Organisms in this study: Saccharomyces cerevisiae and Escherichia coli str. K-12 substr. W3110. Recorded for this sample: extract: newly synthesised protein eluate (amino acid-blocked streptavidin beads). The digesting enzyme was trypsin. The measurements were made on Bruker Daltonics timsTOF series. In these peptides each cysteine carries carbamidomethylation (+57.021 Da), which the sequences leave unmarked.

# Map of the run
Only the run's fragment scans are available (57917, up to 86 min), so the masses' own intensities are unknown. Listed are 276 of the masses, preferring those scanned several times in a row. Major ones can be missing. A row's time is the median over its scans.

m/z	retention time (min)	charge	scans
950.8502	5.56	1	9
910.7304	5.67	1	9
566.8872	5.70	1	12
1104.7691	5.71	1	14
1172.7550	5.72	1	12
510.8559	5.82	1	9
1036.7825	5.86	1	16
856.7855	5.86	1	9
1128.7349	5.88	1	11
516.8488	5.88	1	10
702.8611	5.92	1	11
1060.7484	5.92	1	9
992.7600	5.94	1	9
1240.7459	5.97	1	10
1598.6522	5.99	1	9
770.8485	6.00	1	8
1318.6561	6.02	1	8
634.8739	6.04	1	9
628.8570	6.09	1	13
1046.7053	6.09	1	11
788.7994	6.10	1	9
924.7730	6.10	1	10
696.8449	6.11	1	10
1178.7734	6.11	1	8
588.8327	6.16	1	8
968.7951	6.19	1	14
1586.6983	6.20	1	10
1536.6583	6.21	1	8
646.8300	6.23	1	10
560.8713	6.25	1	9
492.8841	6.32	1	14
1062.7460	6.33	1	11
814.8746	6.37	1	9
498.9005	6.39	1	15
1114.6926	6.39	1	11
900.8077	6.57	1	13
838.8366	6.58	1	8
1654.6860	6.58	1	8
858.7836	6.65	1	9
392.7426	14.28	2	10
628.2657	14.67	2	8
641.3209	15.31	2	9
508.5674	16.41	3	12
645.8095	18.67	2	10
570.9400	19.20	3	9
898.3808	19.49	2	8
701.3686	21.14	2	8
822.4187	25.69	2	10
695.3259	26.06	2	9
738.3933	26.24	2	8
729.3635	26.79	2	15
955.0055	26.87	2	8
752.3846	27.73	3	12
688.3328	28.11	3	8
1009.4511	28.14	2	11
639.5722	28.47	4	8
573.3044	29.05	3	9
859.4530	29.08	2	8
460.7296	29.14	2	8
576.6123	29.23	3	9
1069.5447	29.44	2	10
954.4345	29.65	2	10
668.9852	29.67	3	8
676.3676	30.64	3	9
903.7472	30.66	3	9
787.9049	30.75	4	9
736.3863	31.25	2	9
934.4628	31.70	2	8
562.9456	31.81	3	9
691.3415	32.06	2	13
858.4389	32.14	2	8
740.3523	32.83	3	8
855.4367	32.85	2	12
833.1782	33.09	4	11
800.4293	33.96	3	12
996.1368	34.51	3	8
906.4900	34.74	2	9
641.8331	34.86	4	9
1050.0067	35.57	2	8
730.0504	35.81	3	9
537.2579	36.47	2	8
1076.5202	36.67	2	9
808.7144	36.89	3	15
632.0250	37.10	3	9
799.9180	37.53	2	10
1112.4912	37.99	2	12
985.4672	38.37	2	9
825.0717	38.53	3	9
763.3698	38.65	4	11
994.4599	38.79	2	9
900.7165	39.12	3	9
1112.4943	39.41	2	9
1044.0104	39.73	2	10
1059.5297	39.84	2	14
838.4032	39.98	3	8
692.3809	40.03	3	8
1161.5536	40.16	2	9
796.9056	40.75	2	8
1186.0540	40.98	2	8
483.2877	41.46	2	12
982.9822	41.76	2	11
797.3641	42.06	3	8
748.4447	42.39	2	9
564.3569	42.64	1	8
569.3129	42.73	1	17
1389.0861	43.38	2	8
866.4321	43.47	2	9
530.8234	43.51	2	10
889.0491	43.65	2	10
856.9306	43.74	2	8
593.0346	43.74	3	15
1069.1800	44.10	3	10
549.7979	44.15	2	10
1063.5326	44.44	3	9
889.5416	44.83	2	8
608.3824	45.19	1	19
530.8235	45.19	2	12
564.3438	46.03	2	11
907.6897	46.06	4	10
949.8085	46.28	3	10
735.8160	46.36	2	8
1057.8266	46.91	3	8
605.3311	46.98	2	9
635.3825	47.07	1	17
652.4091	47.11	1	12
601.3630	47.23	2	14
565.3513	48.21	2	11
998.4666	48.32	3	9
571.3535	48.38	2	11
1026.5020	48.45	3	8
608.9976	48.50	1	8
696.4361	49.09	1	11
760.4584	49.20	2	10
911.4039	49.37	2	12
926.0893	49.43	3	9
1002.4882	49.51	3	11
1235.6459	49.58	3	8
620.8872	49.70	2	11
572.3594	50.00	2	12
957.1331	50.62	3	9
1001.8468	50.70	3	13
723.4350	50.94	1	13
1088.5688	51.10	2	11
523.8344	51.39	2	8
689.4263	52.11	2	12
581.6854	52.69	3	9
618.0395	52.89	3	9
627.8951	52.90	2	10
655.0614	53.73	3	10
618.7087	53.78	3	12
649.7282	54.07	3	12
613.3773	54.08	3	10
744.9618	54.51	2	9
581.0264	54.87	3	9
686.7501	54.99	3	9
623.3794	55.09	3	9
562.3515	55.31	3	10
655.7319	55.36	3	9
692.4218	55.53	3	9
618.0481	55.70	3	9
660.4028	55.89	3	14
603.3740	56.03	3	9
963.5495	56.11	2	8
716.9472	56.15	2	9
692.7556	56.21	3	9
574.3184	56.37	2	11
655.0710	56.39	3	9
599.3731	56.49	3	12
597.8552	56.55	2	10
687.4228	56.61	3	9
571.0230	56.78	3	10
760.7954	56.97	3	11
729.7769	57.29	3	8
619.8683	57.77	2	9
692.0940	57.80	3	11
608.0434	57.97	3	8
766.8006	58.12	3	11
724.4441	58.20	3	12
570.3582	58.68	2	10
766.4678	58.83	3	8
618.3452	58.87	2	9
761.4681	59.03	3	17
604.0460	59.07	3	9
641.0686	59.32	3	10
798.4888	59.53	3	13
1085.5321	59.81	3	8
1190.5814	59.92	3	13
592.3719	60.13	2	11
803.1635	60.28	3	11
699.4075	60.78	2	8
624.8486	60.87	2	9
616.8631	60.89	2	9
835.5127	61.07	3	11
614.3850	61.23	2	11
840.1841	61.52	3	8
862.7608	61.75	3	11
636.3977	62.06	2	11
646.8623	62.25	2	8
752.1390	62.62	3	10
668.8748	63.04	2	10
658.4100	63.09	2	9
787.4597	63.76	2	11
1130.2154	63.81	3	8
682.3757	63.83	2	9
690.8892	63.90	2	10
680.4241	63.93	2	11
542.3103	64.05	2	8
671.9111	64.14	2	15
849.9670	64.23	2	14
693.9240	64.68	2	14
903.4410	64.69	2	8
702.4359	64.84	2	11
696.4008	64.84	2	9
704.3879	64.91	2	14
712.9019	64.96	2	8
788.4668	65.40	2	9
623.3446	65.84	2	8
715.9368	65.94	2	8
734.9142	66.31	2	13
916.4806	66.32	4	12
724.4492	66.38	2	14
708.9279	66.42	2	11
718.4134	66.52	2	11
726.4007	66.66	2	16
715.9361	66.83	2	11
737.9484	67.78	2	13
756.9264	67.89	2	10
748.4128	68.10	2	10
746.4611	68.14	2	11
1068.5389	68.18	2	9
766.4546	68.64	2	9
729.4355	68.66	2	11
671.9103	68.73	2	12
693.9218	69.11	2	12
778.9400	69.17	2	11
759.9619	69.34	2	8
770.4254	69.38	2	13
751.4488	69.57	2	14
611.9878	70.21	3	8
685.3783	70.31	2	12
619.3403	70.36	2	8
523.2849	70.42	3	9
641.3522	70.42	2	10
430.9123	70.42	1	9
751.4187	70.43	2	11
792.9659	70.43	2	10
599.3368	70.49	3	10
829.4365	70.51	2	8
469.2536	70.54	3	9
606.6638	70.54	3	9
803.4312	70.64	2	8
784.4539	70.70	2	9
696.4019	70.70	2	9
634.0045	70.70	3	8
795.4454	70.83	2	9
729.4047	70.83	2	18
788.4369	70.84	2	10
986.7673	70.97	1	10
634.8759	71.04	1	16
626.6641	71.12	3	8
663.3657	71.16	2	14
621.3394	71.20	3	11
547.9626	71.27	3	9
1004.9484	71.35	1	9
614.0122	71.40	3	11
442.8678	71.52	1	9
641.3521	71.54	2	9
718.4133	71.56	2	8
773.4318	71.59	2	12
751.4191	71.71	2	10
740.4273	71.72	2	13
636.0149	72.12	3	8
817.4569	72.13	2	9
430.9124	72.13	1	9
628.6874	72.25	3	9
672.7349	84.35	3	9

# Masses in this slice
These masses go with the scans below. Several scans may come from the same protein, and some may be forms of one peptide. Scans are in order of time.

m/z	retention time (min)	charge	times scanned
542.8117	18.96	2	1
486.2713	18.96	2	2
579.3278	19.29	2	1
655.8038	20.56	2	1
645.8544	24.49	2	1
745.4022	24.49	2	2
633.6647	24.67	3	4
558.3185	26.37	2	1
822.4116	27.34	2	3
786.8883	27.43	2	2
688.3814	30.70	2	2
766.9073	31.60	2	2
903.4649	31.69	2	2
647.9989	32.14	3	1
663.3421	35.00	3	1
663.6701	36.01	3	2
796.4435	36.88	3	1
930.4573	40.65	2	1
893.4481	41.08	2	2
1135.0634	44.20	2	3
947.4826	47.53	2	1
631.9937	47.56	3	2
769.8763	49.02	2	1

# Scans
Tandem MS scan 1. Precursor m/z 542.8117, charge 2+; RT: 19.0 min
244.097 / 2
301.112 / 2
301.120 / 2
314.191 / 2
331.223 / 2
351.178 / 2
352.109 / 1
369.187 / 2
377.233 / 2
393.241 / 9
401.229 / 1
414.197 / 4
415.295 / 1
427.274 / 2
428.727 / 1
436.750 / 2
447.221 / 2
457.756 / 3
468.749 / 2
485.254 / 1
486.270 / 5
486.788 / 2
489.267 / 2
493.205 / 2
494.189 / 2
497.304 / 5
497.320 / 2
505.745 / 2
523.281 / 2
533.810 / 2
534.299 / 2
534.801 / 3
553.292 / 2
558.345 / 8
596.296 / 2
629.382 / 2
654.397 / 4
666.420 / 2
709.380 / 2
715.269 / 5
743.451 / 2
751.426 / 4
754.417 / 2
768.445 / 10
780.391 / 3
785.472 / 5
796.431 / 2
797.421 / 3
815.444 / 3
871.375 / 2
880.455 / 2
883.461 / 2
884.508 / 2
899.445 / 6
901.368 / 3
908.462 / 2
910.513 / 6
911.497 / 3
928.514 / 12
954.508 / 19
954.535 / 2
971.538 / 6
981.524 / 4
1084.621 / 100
Proposed sequence: IGENINIRR (0.99)
Protein: Elongation factor Ts (tsf, P0A6P3)
Assignments: internal GEN (301.11) | y2-NH3 (314.19) | y2 (331.22) | y6++ (393.24) | b4 (414.20) | y3-NH3 (427.27) | y7++ (457.76) | y8++ (486.27) | internal INIR (497.32) | precursor-H2O++ (533.81) | precursor-NH3++ (534.30) | y4 (558.35) | y5-NH3 (654.40) | b7 (754.42) | y6-NH3 (768.45) | y6 (785.47) | b8 (910.51) | y8-NH3 (954.51) | y8 (971.54) | precursor (1084.62)

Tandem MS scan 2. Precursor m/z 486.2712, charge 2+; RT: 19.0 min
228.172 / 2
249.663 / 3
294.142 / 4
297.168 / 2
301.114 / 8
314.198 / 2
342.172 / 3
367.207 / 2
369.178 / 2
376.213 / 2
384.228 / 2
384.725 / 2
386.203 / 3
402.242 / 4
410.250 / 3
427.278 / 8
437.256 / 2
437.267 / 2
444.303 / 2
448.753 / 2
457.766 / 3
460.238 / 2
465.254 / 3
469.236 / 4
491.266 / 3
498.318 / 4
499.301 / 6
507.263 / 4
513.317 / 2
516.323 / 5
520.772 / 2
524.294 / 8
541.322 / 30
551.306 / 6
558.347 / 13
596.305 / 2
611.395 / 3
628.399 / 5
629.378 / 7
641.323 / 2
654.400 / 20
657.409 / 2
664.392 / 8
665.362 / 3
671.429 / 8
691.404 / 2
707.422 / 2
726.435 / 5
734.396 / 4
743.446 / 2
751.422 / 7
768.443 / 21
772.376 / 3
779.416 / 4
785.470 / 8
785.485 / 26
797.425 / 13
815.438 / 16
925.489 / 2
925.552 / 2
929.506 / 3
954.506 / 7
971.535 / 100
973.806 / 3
Relative to scan 1, the neutral mass is about 113.08 Da lighter. Recurring here: that scan's y4, y6 and y7++. Shifted by that mass: scan 1's b4 to 301.11 (b3 here), b7 to 641.32 (b6 here), b8 to 797.43 (b7 here).
Proposed sequence: GENINIRR (0.99)
Protein: Elongation factor Ts (tsf, P0A6P3)
Assignments: b3 (301.11) | y6-NH3++ (384.73) | y3-NH3 (427.28) | y3 (444.30) | y7-H2O++ (448.75) | y7++ (457.77) | y4-NH3 (541.32) | y4 (558.35) | b6 (641.32) | y5-NH3 (654.40) | y5 (671.43) | y6-NH3 (768.44) | b7-H2O (779.42) | y6 (785.47) | b7 (797.43) | precursor (971.54)

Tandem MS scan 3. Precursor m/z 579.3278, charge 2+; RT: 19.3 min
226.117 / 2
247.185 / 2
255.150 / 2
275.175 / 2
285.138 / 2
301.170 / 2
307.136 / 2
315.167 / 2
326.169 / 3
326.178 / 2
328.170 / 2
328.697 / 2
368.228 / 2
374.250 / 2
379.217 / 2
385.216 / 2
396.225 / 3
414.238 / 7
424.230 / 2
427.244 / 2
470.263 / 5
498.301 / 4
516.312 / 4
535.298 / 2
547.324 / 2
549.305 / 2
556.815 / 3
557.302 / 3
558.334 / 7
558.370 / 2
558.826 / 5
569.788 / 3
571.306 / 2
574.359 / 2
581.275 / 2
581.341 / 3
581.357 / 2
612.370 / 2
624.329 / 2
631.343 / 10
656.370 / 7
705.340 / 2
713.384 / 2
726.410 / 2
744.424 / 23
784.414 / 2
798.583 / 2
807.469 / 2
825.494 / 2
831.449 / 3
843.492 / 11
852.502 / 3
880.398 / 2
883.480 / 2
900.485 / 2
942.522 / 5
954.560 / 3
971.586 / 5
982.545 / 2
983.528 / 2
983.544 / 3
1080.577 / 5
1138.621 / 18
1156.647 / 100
Proposed sequence: ADKVLDAAVAGK (0.99)
Protein: Elongation factor Ts (tsf, P0A6P3)
Assignments: y3 (275.18) | b3 (315.17) | b4-H2O (396.23) | b4 (414.24) | y6 (516.31) | y11-NH3++ (535.30) | b6-H2O (624.33) | y7 (631.34) | b7 (713.38) | y8-H2O (726.41) | y8 (744.42) | b8 (784.41) | y9-H2O (825.49) | y9 (843.49) | b9 (883.48) | y10-NH3 (954.56) | y10 (971.59)

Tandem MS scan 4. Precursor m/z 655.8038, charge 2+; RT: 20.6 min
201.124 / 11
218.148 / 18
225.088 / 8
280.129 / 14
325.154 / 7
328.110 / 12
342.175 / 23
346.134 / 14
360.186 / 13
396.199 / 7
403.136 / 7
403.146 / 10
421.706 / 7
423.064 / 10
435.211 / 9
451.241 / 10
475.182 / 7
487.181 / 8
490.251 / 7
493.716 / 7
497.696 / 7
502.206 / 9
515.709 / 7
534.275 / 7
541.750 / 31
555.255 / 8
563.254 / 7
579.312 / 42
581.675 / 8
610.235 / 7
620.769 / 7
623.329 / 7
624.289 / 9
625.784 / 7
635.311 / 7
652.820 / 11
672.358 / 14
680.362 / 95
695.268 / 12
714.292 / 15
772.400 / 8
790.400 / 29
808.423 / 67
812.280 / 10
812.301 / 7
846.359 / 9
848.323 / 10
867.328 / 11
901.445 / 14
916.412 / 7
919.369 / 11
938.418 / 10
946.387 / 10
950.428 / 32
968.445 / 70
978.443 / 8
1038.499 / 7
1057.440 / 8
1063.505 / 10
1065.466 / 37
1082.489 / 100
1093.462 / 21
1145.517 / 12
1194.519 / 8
Proposed sequence: EVNCQTDFVAK (0.99)
Protein: Elongation factor Ts (tsf, P0A6P3)
Assignments: a2 (201.12) | y2 (218.15) | b3-H2O (325.15) | y7-NH3++ (396.20) | internal NCQ (403.14) | internal VNCQ (502.21) | y9++ (541.75) | y5 (579.31) | y6 (680.36) | b6-H2O (714.29) | y7-H2O (790.40) | y7 (808.42) | y8-H2O (950.43) | y8 (968.45) | y9-NH3 (1065.47) | y9 (1082.49) | b9 (1093.46)

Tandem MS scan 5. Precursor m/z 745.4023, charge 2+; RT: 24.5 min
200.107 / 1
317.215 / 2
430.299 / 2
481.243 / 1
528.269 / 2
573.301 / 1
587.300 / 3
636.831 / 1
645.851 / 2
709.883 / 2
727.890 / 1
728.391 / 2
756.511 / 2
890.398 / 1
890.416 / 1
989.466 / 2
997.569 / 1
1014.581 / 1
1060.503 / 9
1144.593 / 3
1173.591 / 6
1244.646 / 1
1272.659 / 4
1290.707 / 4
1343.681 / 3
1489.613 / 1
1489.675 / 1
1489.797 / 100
Proposed sequence: AQFEEERVALVAK (0.99)
Protein: Elongation factor Ts (tsf, P0A6P3)
Assignments: y3 (317.22) | y4 (430.30) | b10++ (587.30) | b11++ (636.83) | y11++ (645.85) | y12++ (709.88) | y7 (756.51) | b7 (890.40) | b8 (989.47) | y9-NH3 (997.57) | y9 (1014.58) | b9 (1060.50) | b10 (1173.59) | b11 (1272.66) | y11 (1290.71) | b12 (1343.68) | precursor (1489.80)

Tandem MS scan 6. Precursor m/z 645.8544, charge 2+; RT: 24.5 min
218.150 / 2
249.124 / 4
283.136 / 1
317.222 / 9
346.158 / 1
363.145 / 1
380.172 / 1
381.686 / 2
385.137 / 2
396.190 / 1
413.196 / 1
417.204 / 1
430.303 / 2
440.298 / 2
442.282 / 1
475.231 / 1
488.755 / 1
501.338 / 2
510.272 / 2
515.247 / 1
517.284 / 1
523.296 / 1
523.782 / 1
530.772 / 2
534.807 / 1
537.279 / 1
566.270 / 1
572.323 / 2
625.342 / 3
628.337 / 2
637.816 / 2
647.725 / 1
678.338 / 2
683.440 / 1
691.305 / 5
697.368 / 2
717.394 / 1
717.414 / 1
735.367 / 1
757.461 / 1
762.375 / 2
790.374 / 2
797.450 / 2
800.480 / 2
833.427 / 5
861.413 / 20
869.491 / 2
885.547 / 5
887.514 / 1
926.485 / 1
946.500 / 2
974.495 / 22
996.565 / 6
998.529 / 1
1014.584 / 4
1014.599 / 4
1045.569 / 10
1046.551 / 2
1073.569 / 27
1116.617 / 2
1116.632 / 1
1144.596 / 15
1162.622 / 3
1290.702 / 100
Relative to scan 5, the neutral mass is about 199.10 Da lighter. Recurring here: scan 5's y3, y4 and y9. Moved by the same mass: that scan's b7 to 691.31 (b5 here), b8 to 790.37 (b6 here), b9 to 861.41 (b7 here), b10 to 974.50 (b8 here), b11 to 1073.57 (b9 here).
Proposed sequence: FEEERVALVAK (0.99)
Protein: Elongation factor Ts (tsf, P0A6P3)
Assignments: y2 (218.15) | a2 (249.12) | y3 (317.22) | b5++ (346.16) | y4 (430.30) | internal RVAL (440.30) | y5 (501.34) | b9++ (537.28) | y10++ (572.32) | b5 (691.31) | a6 (762.38) | b6 (790.37) | b7 (861.41) | y8 (885.55) | a8 (946.50) | b8 (974.50) | y9-H2O (996.57) | y9 (1014.60) | a9 (1045.57) | b9 (1073.57) | b10 (1144.60) | precursor (1290.70)

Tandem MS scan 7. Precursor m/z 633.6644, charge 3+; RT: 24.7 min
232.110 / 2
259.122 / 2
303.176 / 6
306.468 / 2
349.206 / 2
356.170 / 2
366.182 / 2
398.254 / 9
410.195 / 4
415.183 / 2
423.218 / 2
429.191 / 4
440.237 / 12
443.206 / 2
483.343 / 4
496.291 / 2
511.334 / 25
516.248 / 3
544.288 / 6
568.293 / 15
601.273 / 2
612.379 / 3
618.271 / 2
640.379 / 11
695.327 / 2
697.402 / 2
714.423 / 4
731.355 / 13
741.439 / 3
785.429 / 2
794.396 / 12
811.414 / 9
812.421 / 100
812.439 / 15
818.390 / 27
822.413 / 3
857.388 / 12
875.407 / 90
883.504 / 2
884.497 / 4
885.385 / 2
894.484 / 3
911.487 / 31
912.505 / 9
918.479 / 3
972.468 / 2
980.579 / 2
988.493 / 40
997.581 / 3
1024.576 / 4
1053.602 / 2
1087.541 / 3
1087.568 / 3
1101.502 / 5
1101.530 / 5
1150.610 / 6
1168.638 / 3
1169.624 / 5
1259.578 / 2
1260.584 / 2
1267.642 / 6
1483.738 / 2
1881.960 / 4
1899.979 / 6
Proposed sequence: RVAALEGDVLGSYQHGAR (0.99)
Protein: Elongation factor Ts (tsf, P0A6P3)
Assignments: y3 (303.18) | b7++ (349.21) | y6++ (366.18) | b4 (398.25) | internal LEGD (415.18) | y4-NH3 (423.22) | internal YQH (429.19) | y4 (440.24) | a5 (483.34) | b5 (511.33) | y10++ (544.29) | y5 (568.29) | a6 (612.38) | b6 (640.38) | b7 (697.40) | y6 (731.36) | b8 (812.42) | y7 (818.39) | y16++ (822.41) | y8-H2O (857.39) | y8 (875.41) | a9 (883.50) | b9-NH3 (894.48) | b9 (911.49) | y9 (988.49) | b10 (1024.58) | y10 (1087.57) | b12-H2O (1150.61) | b12 (1168.64) | y14-H2O (1483.74)

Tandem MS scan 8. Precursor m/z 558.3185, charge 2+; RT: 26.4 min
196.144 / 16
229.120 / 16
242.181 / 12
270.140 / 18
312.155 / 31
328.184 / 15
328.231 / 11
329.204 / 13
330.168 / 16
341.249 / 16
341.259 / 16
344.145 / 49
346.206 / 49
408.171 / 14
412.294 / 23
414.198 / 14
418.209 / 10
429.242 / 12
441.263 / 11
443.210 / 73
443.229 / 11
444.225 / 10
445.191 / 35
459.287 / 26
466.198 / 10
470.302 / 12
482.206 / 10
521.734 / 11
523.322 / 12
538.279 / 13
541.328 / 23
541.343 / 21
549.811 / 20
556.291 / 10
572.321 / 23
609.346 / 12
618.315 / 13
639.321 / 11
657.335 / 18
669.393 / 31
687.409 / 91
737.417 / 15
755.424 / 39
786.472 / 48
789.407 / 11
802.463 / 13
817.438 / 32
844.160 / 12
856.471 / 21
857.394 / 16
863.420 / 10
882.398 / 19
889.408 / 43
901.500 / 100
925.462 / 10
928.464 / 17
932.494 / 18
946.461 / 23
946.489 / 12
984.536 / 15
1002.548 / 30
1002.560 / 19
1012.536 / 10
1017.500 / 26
Proposed sequence: ITDVEVLKAQ (0.99)
Protein: Elongation factor Ts (tsf, P0A6P3)
Assignments: b3-H2O (312.16) | internal VEV (328.18) | b3 (330.17) | internal DVE (344.15) | y3 (346.21) | internal VLKA (412.29) | b4 (429.24) | internal TDVE (445.19) | y4 (459.29) | y5-NH3 (541.33) | precursor-NH3++ (549.81) | b6 (657.34) | y6-H2O (669.39) | y6 (687.41) | y7 (786.47) | y8 (901.50) | y9-H2O (984.54) | y9 (1002.55)

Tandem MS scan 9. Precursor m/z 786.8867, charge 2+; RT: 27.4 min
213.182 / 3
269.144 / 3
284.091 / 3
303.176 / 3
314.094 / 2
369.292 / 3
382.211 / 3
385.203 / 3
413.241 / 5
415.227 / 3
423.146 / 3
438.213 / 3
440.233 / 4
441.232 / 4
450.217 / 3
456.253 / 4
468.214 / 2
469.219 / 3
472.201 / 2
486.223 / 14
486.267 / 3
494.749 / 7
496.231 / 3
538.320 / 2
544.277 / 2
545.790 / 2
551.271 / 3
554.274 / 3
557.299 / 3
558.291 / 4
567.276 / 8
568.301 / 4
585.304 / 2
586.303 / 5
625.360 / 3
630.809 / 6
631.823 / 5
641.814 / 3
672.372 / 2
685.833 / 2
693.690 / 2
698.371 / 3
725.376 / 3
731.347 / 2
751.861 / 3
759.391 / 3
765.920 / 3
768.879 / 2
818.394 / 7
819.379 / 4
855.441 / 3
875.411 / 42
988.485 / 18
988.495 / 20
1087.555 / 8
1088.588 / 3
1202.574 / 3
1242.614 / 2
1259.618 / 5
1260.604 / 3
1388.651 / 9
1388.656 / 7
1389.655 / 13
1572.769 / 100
Against scan 7, the neutral mass is about 326.21 Da lighter. Shared peaks include scan 7's y4, y5, y6, y7, y8, y9, y10 and y10++. Moved by the same mass: that scan's b10 to 698.37 (b7 here).
Proposed sequence: ALEGDVLGSYQHGAR (0.99)
Protein: Elongation factor Ts (tsf, P0A6P3)
Assignments: y3 (303.18) | y8++ (438.21) | y4 (440.23) | b5-H2O (468.21) | b5 (486.22) | y9++ (494.75) | y10++ (544.28) | y5-NH3 (551.27) | b6-H2O (567.28) | y5 (568.30) | y13-H2O++ (685.83) | b7 (698.37) | y6 (731.35) | y7 (818.39) | y8 (875.41) | y9 (988.50) | y10 (1087.56) | y11 (1202.57) | y12 (1259.62) | y13 (1388.66) | precursor (1572.77)

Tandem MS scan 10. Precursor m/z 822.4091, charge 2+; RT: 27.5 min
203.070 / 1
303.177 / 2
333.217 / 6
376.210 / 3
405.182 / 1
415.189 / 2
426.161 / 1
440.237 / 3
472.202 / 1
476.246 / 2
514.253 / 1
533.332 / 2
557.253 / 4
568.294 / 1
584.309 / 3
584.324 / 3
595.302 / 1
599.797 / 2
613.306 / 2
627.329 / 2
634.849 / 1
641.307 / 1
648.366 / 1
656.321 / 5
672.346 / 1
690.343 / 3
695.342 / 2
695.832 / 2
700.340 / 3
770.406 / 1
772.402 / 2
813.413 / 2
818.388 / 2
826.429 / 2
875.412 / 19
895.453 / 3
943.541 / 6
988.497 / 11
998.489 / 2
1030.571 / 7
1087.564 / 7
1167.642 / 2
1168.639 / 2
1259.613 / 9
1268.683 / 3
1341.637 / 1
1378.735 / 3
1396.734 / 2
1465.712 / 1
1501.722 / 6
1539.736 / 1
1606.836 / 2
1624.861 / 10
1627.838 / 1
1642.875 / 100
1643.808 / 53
Against scan 9, the neutral mass is about 71.04 Da heavier. The peaks in common include that scan's y3, y4, y5, y7, y8, y9, y10 and y12.
Proposed sequence: AALEGDVLGSYQHGAR (0.99)
Protein: Elongation factor Ts (tsf, P0A6P3)
Assignments: y3 (303.18) | y4 (440.24) | b6 (557.25) | y5 (568.29) | b7 (656.32) | precursor-H2O++ (813.41) | y7 (818.39) | b9 (826.43) | y8 (875.41) | b10-H2O (895.45) | y9 (988.50) | y10 (1087.56) | y12 (1259.61) | b13 (1341.64) | y14 (1501.72) | precursor (1643.81)

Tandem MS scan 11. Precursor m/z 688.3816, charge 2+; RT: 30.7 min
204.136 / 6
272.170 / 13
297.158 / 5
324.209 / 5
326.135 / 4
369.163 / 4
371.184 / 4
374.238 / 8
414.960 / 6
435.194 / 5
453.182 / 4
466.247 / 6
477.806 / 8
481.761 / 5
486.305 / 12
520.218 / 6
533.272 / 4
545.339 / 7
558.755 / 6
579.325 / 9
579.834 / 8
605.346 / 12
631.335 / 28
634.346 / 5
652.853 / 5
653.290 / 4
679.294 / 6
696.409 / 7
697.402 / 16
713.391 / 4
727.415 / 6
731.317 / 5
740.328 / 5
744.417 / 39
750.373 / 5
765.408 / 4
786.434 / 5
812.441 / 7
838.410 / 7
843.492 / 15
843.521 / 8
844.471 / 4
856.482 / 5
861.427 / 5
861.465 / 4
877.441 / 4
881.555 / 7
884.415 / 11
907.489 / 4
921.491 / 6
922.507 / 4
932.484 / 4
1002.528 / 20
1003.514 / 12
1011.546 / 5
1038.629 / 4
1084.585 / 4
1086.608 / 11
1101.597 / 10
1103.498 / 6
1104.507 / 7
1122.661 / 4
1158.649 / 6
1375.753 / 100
Relative to scan 3, this peptide measures about 218.11 Da heavier. The peaks in common include that scan's y7, y8 and y9. Shifted by that mass: scan 3's b3 to 533.27 (b5 here), b8 to 1002.53 (b10 here), b9 to 1101.60 (b11 here).
Proposed sequence: AFADKVLDAAVAGK (0.99)
Protein: Elongation factor Ts (tsf, P0A6P3)
Assignments: y2 (204.14) | y4 (374.24) | b9++ (466.25) | y10++ (486.31) | b5 (533.27) | y12++ (579.33) | y7 (631.34) | y13++ (652.85) | b7-H2O (727.42) | y8 (744.42) | y9 (843.49) | b10 (1002.53) | b11-NH3 (1084.59) | y11 (1086.61) | b11 (1101.60) | precursor (1375.75)

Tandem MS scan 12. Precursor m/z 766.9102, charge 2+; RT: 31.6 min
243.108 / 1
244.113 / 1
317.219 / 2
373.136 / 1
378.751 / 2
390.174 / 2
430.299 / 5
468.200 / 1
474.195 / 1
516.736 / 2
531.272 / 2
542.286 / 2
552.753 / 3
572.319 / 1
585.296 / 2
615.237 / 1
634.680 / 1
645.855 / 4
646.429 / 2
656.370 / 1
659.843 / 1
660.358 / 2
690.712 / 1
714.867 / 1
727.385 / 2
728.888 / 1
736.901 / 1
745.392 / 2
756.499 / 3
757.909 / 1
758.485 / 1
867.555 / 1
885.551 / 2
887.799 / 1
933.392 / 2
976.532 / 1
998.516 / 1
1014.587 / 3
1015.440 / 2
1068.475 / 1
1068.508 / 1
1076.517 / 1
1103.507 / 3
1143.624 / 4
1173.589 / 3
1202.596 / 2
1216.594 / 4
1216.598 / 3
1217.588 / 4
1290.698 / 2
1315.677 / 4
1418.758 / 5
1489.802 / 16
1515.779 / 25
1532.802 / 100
Relative to scan 5, this peptide measures about 43.02 Da heavier. Recurring here: scan 5's y3, y4, y7, y9, y11 and y11++. Moved by the same mass: that scan's b9 to 1103.51, b10 to 1216.60, b11 to 1315.68.
Proposed sequence: [+43.0058]-AQFEEERVALVAK (0.85)
Protein: Elongation factor Ts (tsf, P0A6P3)
Assignments: b2 (243.11) | y3 (317.22) | y7++ (378.75) | b3 (390.17) | y4 (430.30) | b8++ (516.74) | y10++ (572.32) | y11++ (645.86) | y7 (756.50) | precursor-H2O++ (757.91) | y8-H2O (867.56) | y8 (885.55) | b7 (933.39) | y9 (1014.59) | b8-NH3 (1015.44) | b9 (1103.51) | y10 (1143.62) | b10 (1216.60) | y11 (1290.70) | b11 (1315.68) | y12 (1418.76) | precursor (1532.80)

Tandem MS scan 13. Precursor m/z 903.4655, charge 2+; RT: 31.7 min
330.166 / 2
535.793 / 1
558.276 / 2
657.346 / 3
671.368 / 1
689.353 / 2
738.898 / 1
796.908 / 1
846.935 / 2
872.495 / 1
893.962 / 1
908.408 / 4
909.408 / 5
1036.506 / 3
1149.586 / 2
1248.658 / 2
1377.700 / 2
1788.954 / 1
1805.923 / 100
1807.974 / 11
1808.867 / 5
Relative to scan 8, the neutral mass is about 690.29 Da heavier. The peaks in common include scan 8's b3 and b6. Shifted by that mass: scan 8's y3 to 1036.51 (y8 here), y4 to 1149.59 (y9 here), y6 to 1377.70 (y11 here).
Proposed sequence: ITDVEVLKAQFEEER (0.99)
Protein: Elongation factor Ts (tsf, P0A6P3)
Assignments: b3 (330.17) | b5 (558.28) | b6 (657.35) | y11++ (689.35) | y14++ (846.94) | y7 (908.41) | y8 (1036.51) | y9 (1149.59) | y10 (1248.66) | y11 (1377.70) | precursor (1805.92)

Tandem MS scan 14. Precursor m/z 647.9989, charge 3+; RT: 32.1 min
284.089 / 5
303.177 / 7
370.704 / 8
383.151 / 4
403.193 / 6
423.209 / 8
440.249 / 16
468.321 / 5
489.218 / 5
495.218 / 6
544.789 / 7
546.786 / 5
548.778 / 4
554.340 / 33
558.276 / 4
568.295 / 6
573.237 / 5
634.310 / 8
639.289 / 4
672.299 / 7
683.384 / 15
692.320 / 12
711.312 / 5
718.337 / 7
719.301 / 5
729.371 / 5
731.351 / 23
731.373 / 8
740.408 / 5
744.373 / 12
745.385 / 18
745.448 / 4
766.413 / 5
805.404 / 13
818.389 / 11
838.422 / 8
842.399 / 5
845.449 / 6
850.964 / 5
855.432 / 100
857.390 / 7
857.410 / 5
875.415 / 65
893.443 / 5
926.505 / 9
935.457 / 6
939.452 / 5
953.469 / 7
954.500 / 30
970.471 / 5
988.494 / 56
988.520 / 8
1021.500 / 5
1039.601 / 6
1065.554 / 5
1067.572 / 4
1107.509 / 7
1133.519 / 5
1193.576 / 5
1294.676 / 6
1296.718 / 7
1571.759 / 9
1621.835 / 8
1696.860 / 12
Against scan 7, this peptide measures about 43.00 Da heavier. Recurring here: that scan's y3, y5, y6, y7, y8 and y9. Moved by the same mass, divided by the ion's charge: that scan's b5 to 554.34, b6 to 683.38, b7 to 740.41, b7++ to 370.70, b8 to 855.43.
Proposed sequence: [+43.0058]-RVAALEGDVLGSYQHGAR (0.55)
Protein: Elongation factor Ts (tsf, P0A6P3), if the peptide is right
Assignments: y3 (303.18) | b7++ (370.70) | y4-NH3 (423.21) | b5 (554.34) | y5 (568.30) | b6 (683.38) | y6 (731.35) | b7 (740.41) | y7 (818.39) | b8 (855.43) | y8 (875.42) | a9 (926.51) | b9 (954.50) | y9 (988.49)

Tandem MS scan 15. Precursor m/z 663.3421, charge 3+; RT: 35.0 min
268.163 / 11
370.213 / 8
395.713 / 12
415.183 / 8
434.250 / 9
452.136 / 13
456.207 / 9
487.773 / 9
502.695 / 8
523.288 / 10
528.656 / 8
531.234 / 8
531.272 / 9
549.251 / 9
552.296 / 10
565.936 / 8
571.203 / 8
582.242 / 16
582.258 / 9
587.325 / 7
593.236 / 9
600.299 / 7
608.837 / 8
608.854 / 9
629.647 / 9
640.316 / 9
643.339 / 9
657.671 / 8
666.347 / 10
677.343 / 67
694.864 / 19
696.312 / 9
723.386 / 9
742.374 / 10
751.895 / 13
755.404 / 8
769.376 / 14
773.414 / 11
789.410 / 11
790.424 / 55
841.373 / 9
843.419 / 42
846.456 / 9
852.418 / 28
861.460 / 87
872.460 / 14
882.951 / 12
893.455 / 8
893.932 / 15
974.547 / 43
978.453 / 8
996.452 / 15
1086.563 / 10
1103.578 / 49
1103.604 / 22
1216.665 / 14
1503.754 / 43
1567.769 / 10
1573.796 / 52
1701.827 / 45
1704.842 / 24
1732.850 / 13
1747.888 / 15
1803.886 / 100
Proposed sequence: ALTEANGDIELAIENMRK (0.99)
Protein: Elongation factor Ts (tsf, P0A6P3)
Assignments: b3-H2O (268.16) | y6++ (395.71) | internal GDIE (415.18) | y3 (434.25) | y8++ (487.77) | internal ENMR (531.23) | y4-NH3 (531.27) | y9++ (552.30) | b6 (600.30) | y10++ (608.84) | precursor-NH3+++ (657.67) | y11++ (666.35) | y5 (677.34) | y12++ (694.86) | y13++ (751.90) | y6 (790.42) | y15-NH3++ (843.42) | y7 (861.46) | y16-H2O++ (893.46) | y16-NH3++ (893.93) | y8 (974.55) | b10-H2O (996.45) | y9-NH3 (1086.56) | y9 (1103.58) | y10 (1216.67) | y14 (1573.80) | y16 (1803.89)

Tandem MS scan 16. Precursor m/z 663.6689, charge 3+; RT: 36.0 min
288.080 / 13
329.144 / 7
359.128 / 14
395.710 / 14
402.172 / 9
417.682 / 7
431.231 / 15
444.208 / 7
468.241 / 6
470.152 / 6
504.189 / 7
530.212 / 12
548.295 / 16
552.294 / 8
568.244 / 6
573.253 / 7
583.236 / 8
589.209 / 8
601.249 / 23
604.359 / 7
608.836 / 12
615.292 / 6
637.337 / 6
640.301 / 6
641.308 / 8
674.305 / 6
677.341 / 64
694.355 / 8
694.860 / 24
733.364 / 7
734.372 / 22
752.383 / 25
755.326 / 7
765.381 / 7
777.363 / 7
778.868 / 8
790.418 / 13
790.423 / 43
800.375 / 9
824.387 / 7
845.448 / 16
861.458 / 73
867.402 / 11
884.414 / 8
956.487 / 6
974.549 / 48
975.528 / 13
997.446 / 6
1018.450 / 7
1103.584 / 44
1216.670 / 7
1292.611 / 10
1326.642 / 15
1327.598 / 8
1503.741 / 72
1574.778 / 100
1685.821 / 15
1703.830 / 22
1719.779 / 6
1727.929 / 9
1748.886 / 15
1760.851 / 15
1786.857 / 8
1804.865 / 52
Compared with scan 15, the neutral mass is about 0.98 Da heavier. Recurring here: scan 15's y6++, y7, y8, y9, y9++, y10, y10++ and y12++. Shifted by that mass, divided by the ion's charge: scan 15's y13++ to 752.38, y14 to 1574.78, y16 to 1804.87.
Proposed sequence: ALTEAN[+0.9840]GDIELAIENMRK (0.99)
Protein: Elongation factor Ts (tsf, P0A6P3)
Assignments: internal N[+0.9840]GD (288.08) | y6++ (395.71) | y7++ (431.23) | b5-H2O (468.24) | y4 (548.30) | y9++ (552.29) | y10++ (608.84) | b7-H2O (640.30) | y5 (677.34) | y12++ (694.86) | y13++ (752.38) | b8-H2O (755.33) | y6 (790.42) | y7 (861.46) | y8 (974.55) | b10-H2O (997.45) | y9 (1103.58) | y10 (1216.67) | y13 (1503.74) | y14 (1574.78) | y15-H2O (1685.82) | y15 (1703.83) | y16-H2O (1786.86) | y16 (1804.87)

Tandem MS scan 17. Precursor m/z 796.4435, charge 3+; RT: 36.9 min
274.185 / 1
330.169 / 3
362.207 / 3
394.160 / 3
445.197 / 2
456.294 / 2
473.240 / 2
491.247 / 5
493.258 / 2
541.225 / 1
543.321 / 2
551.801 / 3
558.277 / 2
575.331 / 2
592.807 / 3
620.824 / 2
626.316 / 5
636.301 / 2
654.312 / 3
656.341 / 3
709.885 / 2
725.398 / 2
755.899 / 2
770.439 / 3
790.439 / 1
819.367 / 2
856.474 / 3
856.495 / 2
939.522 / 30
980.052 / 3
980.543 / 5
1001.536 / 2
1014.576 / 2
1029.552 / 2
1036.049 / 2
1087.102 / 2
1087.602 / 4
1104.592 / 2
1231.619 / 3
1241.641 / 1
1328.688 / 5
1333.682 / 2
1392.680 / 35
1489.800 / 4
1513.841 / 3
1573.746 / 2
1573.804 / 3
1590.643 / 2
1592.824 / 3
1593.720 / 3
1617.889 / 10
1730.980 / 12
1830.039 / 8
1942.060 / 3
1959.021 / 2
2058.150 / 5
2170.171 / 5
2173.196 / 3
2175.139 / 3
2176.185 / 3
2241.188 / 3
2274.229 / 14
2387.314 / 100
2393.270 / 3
Compared with scan 13, this peptide measures about 581.39 Da heavier. Shared peaks include that scan's b3 and b5. Moved by the same mass, divided by the ion's charge: that scan's y7 to 1489.80 (y13 here), y8 to 1617.89 (y14 here), y9 to 1730.98 (y15 here), y10 to 1830.04 (y16 here), y11++ to 980.05 (y17++ here).
Proposed sequence: ITDVEVLKAQFEEERVALVAK (0.99)
Protein: Elongation factor Ts (tsf, P0A6P3)
Assignments: b3 (330.17) | b5 (558.28) | y12++ (709.89) | b7 (770.44) | precursor-H2O+++ (790.44) | y17++ (980.05) | y9 (1014.58) | b18++ (1036.05) | y19++ (1087.10) | y19++ isotope (1087.60) | y13 (1489.80) | y14 (1617.89) | y15 (1730.98) | y16 (1830.04) | y17-NH3 (1942.06) | y18 (2058.15) | b19 (2170.17) | y19 (2173.20) | b20 (2241.19) | y20 (2274.23) | precursor (2387.31)

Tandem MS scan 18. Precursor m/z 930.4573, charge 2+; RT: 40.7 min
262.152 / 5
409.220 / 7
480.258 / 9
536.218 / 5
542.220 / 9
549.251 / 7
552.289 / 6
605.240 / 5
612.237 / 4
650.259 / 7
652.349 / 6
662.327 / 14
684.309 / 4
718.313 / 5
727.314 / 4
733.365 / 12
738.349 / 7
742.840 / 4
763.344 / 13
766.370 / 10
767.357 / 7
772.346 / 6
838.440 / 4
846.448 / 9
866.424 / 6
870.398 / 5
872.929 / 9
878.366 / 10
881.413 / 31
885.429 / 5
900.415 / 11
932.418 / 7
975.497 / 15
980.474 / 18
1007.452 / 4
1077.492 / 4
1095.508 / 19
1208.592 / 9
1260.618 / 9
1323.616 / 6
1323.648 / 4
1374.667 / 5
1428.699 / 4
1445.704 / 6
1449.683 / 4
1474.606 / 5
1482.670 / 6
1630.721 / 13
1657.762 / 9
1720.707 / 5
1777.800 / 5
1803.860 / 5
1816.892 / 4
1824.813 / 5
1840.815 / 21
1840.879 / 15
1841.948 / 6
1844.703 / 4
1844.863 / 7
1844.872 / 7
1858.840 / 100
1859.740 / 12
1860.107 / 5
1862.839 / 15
Against scan 15, the neutral mass is about 128.10 Da lighter. Shifted by that mass: scan 15's y6 to 662.33 (y5 here), y7 to 733.37 (y6 here), y8 to 846.45 (y7 here), y14 to 1445.70 (y13 here).
Proposed sequence: ALTEANGDIELAIENMR (0.99)
Protein: Elongation factor Ts (tsf, P0A6P3)
Assignments: y5 (662.33) | y6 (733.37) | b8 (772.35) | y7 (846.45) | b9 (885.43) | y8 (975.50) | y11 (1260.62) | y12 (1374.67) | y13 (1445.70)
Probable co-eluting peptide: LDFCNLDVNDTAAFSR/2 at m/z 929.42, with y2 (262.15) | y3 (409.22) | y4 (480.26) | b4 (536.22) | b5 (650.26) | b6 (763.34) | b7 (878.37) | y8 (881.41) | y9 (980.47) | y10 (1095.51) | y11 (1208.59) | y13 (1482.67)

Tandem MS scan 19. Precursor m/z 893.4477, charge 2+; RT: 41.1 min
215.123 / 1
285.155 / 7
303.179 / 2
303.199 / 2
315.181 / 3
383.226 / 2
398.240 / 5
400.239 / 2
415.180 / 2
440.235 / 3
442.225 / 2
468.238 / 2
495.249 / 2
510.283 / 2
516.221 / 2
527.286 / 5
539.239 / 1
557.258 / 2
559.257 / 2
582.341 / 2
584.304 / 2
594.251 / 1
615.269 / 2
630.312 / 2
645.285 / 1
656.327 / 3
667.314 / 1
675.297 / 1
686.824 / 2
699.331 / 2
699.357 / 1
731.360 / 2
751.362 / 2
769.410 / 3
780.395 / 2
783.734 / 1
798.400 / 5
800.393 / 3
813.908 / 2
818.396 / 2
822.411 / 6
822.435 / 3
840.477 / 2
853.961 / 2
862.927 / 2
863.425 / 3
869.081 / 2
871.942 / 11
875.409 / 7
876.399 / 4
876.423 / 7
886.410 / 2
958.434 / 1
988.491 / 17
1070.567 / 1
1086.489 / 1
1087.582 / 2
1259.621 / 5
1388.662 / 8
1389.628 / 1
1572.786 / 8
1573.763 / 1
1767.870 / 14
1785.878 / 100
Compared with scan 7, the neutral mass is about 113.09 Da lighter. The peaks in common include scan 7's y3, y4, y6, y7, y8, y9, y10 and y16++. Moved by the same mass: scan 7's b4 to 285.16 (b3 here), b5 to 398.24 (b4 here), b6 to 527.29 (b5 here), b7 to 584.30 (b6 here), b8 to 699.33 (b7 here).
Proposed sequence: [+43.0058]-VAALEGDVLGSYQHGAR (0.85)
Protein: Elongation factor Ts (tsf, P0A6P3)
Assignments: b3 (285.16) | y3 (303.18) | b4 (398.24) | internal LEGD (415.18) | y4 (440.24) | internal SYQH (516.22) | b5 (527.29) | b6 (584.30) | y12++ (630.31) | b7 (699.33) | y6 (731.36) | y14++ (751.36) | b8-H2O (780.40) | b8 (798.40) | y7-H2O (800.39) | y16-NH3++ (813.91) | y7 (818.40) | y16++ (822.41) | y8 (875.41) | y9 (988.49) | y10 (1087.58) | y12 (1259.62) | y13 (1388.66) | y15 (1572.79)

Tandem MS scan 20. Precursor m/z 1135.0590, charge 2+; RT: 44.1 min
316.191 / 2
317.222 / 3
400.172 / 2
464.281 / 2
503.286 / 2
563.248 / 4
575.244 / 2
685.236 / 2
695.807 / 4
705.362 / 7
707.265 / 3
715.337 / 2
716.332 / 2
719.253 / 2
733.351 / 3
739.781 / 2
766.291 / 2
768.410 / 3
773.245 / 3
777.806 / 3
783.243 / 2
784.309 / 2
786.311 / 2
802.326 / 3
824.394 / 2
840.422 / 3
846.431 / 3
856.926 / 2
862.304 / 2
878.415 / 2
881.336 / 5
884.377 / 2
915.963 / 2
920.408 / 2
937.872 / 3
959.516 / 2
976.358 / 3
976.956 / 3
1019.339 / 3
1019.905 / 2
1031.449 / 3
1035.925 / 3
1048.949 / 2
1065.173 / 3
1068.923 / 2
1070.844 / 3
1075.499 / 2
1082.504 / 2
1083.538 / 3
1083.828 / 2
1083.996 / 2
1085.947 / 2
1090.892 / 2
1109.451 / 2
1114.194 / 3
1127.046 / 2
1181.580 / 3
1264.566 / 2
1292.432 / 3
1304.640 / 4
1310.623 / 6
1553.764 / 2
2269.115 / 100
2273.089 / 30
Proposed sequence: IDGNYGIILEVNCQTDFVAK (0.90)
Protein: Elongation factor Ts (tsf, P0A6P3)
Assignments: y3 (317.22) | y4 (464.28) | b5 (563.25) | a7 (705.36) | b7-H2O (715.34) | b7-NH3 (716.33) | b7 (733.35) | b8 (846.43) | b9 (959.52) | y9 (1082.50) | y10 (1181.58) | y11 (1310.62) | precursor (2269.12)

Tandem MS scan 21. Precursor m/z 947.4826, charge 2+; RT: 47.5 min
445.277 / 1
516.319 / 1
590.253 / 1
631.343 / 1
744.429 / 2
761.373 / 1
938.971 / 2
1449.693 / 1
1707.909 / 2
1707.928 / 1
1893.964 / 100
Relative to scan 3, this peptide measures about 736.31 Da heavier. Shared peaks include that scan's y6, y7 and y8. Moved by the same mass: that scan's b7 to 1449.69 (b14 here), y10 to 1707.91 (y17 here).
Proposed sequence: DAGFQAFADKVLDAAVAGK (0.90)
Protein: Elongation factor Ts (tsf, P0A6P3)
Assignments: y5 (445.28) | y6 (516.32) | b6 (590.25) | y7 (631.34) | y8 (744.43) | precursor-NH3++ (938.97) | b14 (1449.69) | y17 (1707.91) | precursor (1893.96)

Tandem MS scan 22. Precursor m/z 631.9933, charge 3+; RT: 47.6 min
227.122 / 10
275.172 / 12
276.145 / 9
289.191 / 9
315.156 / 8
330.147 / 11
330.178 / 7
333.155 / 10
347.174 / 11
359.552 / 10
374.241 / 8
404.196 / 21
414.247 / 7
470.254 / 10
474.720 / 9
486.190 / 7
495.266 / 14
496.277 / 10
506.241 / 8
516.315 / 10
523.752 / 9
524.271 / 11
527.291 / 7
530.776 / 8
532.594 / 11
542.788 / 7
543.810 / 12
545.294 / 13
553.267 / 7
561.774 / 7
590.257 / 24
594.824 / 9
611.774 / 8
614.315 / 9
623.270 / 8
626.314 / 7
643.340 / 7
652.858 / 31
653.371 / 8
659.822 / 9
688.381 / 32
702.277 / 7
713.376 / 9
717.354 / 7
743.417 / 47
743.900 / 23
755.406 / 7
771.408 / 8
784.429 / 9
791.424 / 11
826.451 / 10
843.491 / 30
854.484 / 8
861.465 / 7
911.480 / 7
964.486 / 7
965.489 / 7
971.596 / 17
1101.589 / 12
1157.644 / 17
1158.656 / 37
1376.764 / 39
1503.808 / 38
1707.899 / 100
The same neutral mass as scan 21, in a different charge state and at about the same time. Recurring here: that scan's b6, y6 and y17.
Proposed sequence: DAGFQAFADKVLDAAVAGK (0.99)
Protein: Elongation factor Ts (tsf, P0A6P3)
Assignments: y3 (275.17) | internal GFQ (333.16) | y4 (374.24) | y6 (516.32) | y11++ (543.81) | b6 (590.26) | y7-NH3 (614.32) | precursor-NH3+++ (626.31) | y13++ (652.86) | y14++ (688.38) | y15-H2O++ (743.42) | y15-NH3++ (743.90) | y9-NH3 (826.45) | y9 (843.49) | y10 (971.60) | y12 (1157.64) | y15 (1503.81) | y17 (1707.90)

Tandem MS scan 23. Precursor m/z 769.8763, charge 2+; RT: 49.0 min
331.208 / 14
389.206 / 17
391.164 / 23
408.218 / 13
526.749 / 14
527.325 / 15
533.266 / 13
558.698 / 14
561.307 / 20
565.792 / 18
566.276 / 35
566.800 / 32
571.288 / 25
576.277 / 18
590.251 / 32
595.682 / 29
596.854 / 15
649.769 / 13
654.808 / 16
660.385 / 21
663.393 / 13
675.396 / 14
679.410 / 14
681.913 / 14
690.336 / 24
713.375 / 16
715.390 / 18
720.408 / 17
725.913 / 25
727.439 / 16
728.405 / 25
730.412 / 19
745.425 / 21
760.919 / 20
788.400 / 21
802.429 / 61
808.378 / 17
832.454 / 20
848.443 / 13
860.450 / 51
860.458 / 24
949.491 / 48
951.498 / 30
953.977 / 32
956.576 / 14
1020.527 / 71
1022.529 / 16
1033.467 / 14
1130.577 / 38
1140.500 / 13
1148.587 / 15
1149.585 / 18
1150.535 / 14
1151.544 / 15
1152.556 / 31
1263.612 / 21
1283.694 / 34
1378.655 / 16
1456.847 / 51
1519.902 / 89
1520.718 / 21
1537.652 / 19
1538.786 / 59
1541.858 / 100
Relative to scan 22, this peptide measures about 355.22 Da lighter. Recurring here: that scan's b6. Moved by the same mass: that scan's y12 to 802.43 (y8 here), y15 to 1148.59 (y11 here).
Proposed sequence: DAGFQAFADKVLDAA (0.99)
Protein: Elongation factor Ts (tsf, P0A6P3)
Assignments: y4 (389.21) | b4 (391.16) | y11-H2O++ (565.79) | y11-NH3++ (566.28) | b6 (590.25) | y7-H2O (713.38) | y8 (802.43) | b8 (808.38) | y9 (949.49) | y10 (1020.53) | b10-H2O (1033.47) | y11-H2O (1130.58) | y11 (1148.59) | y11 isotope (1149.59) | b11 (1150.54) | b11 isotope (1151.54) | b12 (1263.61) | b13 (1378.66)

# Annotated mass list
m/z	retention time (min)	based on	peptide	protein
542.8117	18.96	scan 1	IGENINIRR	tsf
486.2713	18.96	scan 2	GENINIRR	tsf
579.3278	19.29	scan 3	ADKVLDAAVAGK	tsf
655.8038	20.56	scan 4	EVNCQTDFVAK	tsf
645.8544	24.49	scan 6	FEEERVALVAK	tsf
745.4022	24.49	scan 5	AQFEEERVALVAK	tsf
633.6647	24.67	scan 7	RVAALEGDVLGSYQHGAR	tsf
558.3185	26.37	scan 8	ITDVEVLKAQ	tsf
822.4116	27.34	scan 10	AALEGDVLGSYQHGAR	tsf
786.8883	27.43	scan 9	ALEGDVLGSYQHGAR	tsf
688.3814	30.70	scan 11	AFADKVLDAAVAGK	tsf
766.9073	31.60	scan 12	[+43.0058]-AQFEEERVALVAK	tsf
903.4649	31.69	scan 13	ITDVEVLKAQFEEER	tsf
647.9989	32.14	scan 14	[+43.0058]-RVAALEGDVLGSYQHGAR (uncertain)	tsf, if the peptide is right
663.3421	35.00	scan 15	ALTEANGDIELAIENMRK	tsf
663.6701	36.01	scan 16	ALTEAN[+0.9840]GDIELAIENMRK	tsf
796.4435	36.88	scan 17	ITDVEVLKAQFEEERVALVAK	tsf
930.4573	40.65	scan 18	ALTEANGDIELAIENMR	tsf
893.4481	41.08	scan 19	[+43.0058]-VAALEGDVLGSYQHGAR	tsf
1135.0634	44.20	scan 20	IDGNYGIILEVNCQTDFVAK	tsf
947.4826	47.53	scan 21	DAGFQAFADKVLDAAVAGK	tsf
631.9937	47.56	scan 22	DAGFQAFADKVLDAAVAGK	tsf
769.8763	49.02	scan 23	DAGFQAFADKVLDAA	tsf

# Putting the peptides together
- Scans 1, 2, 3, 4, 5, 6, 7, 8, 9, 10, 11, 12, 13, 15, 16, 17, 18, 19, 20, 21, 22 and 23: 19 peptides of Elongation factor Ts (tsf, P0A6P3). These scans cover residues 26-43 and 66-151 of its 283 residues. Scan 14 may belong here too.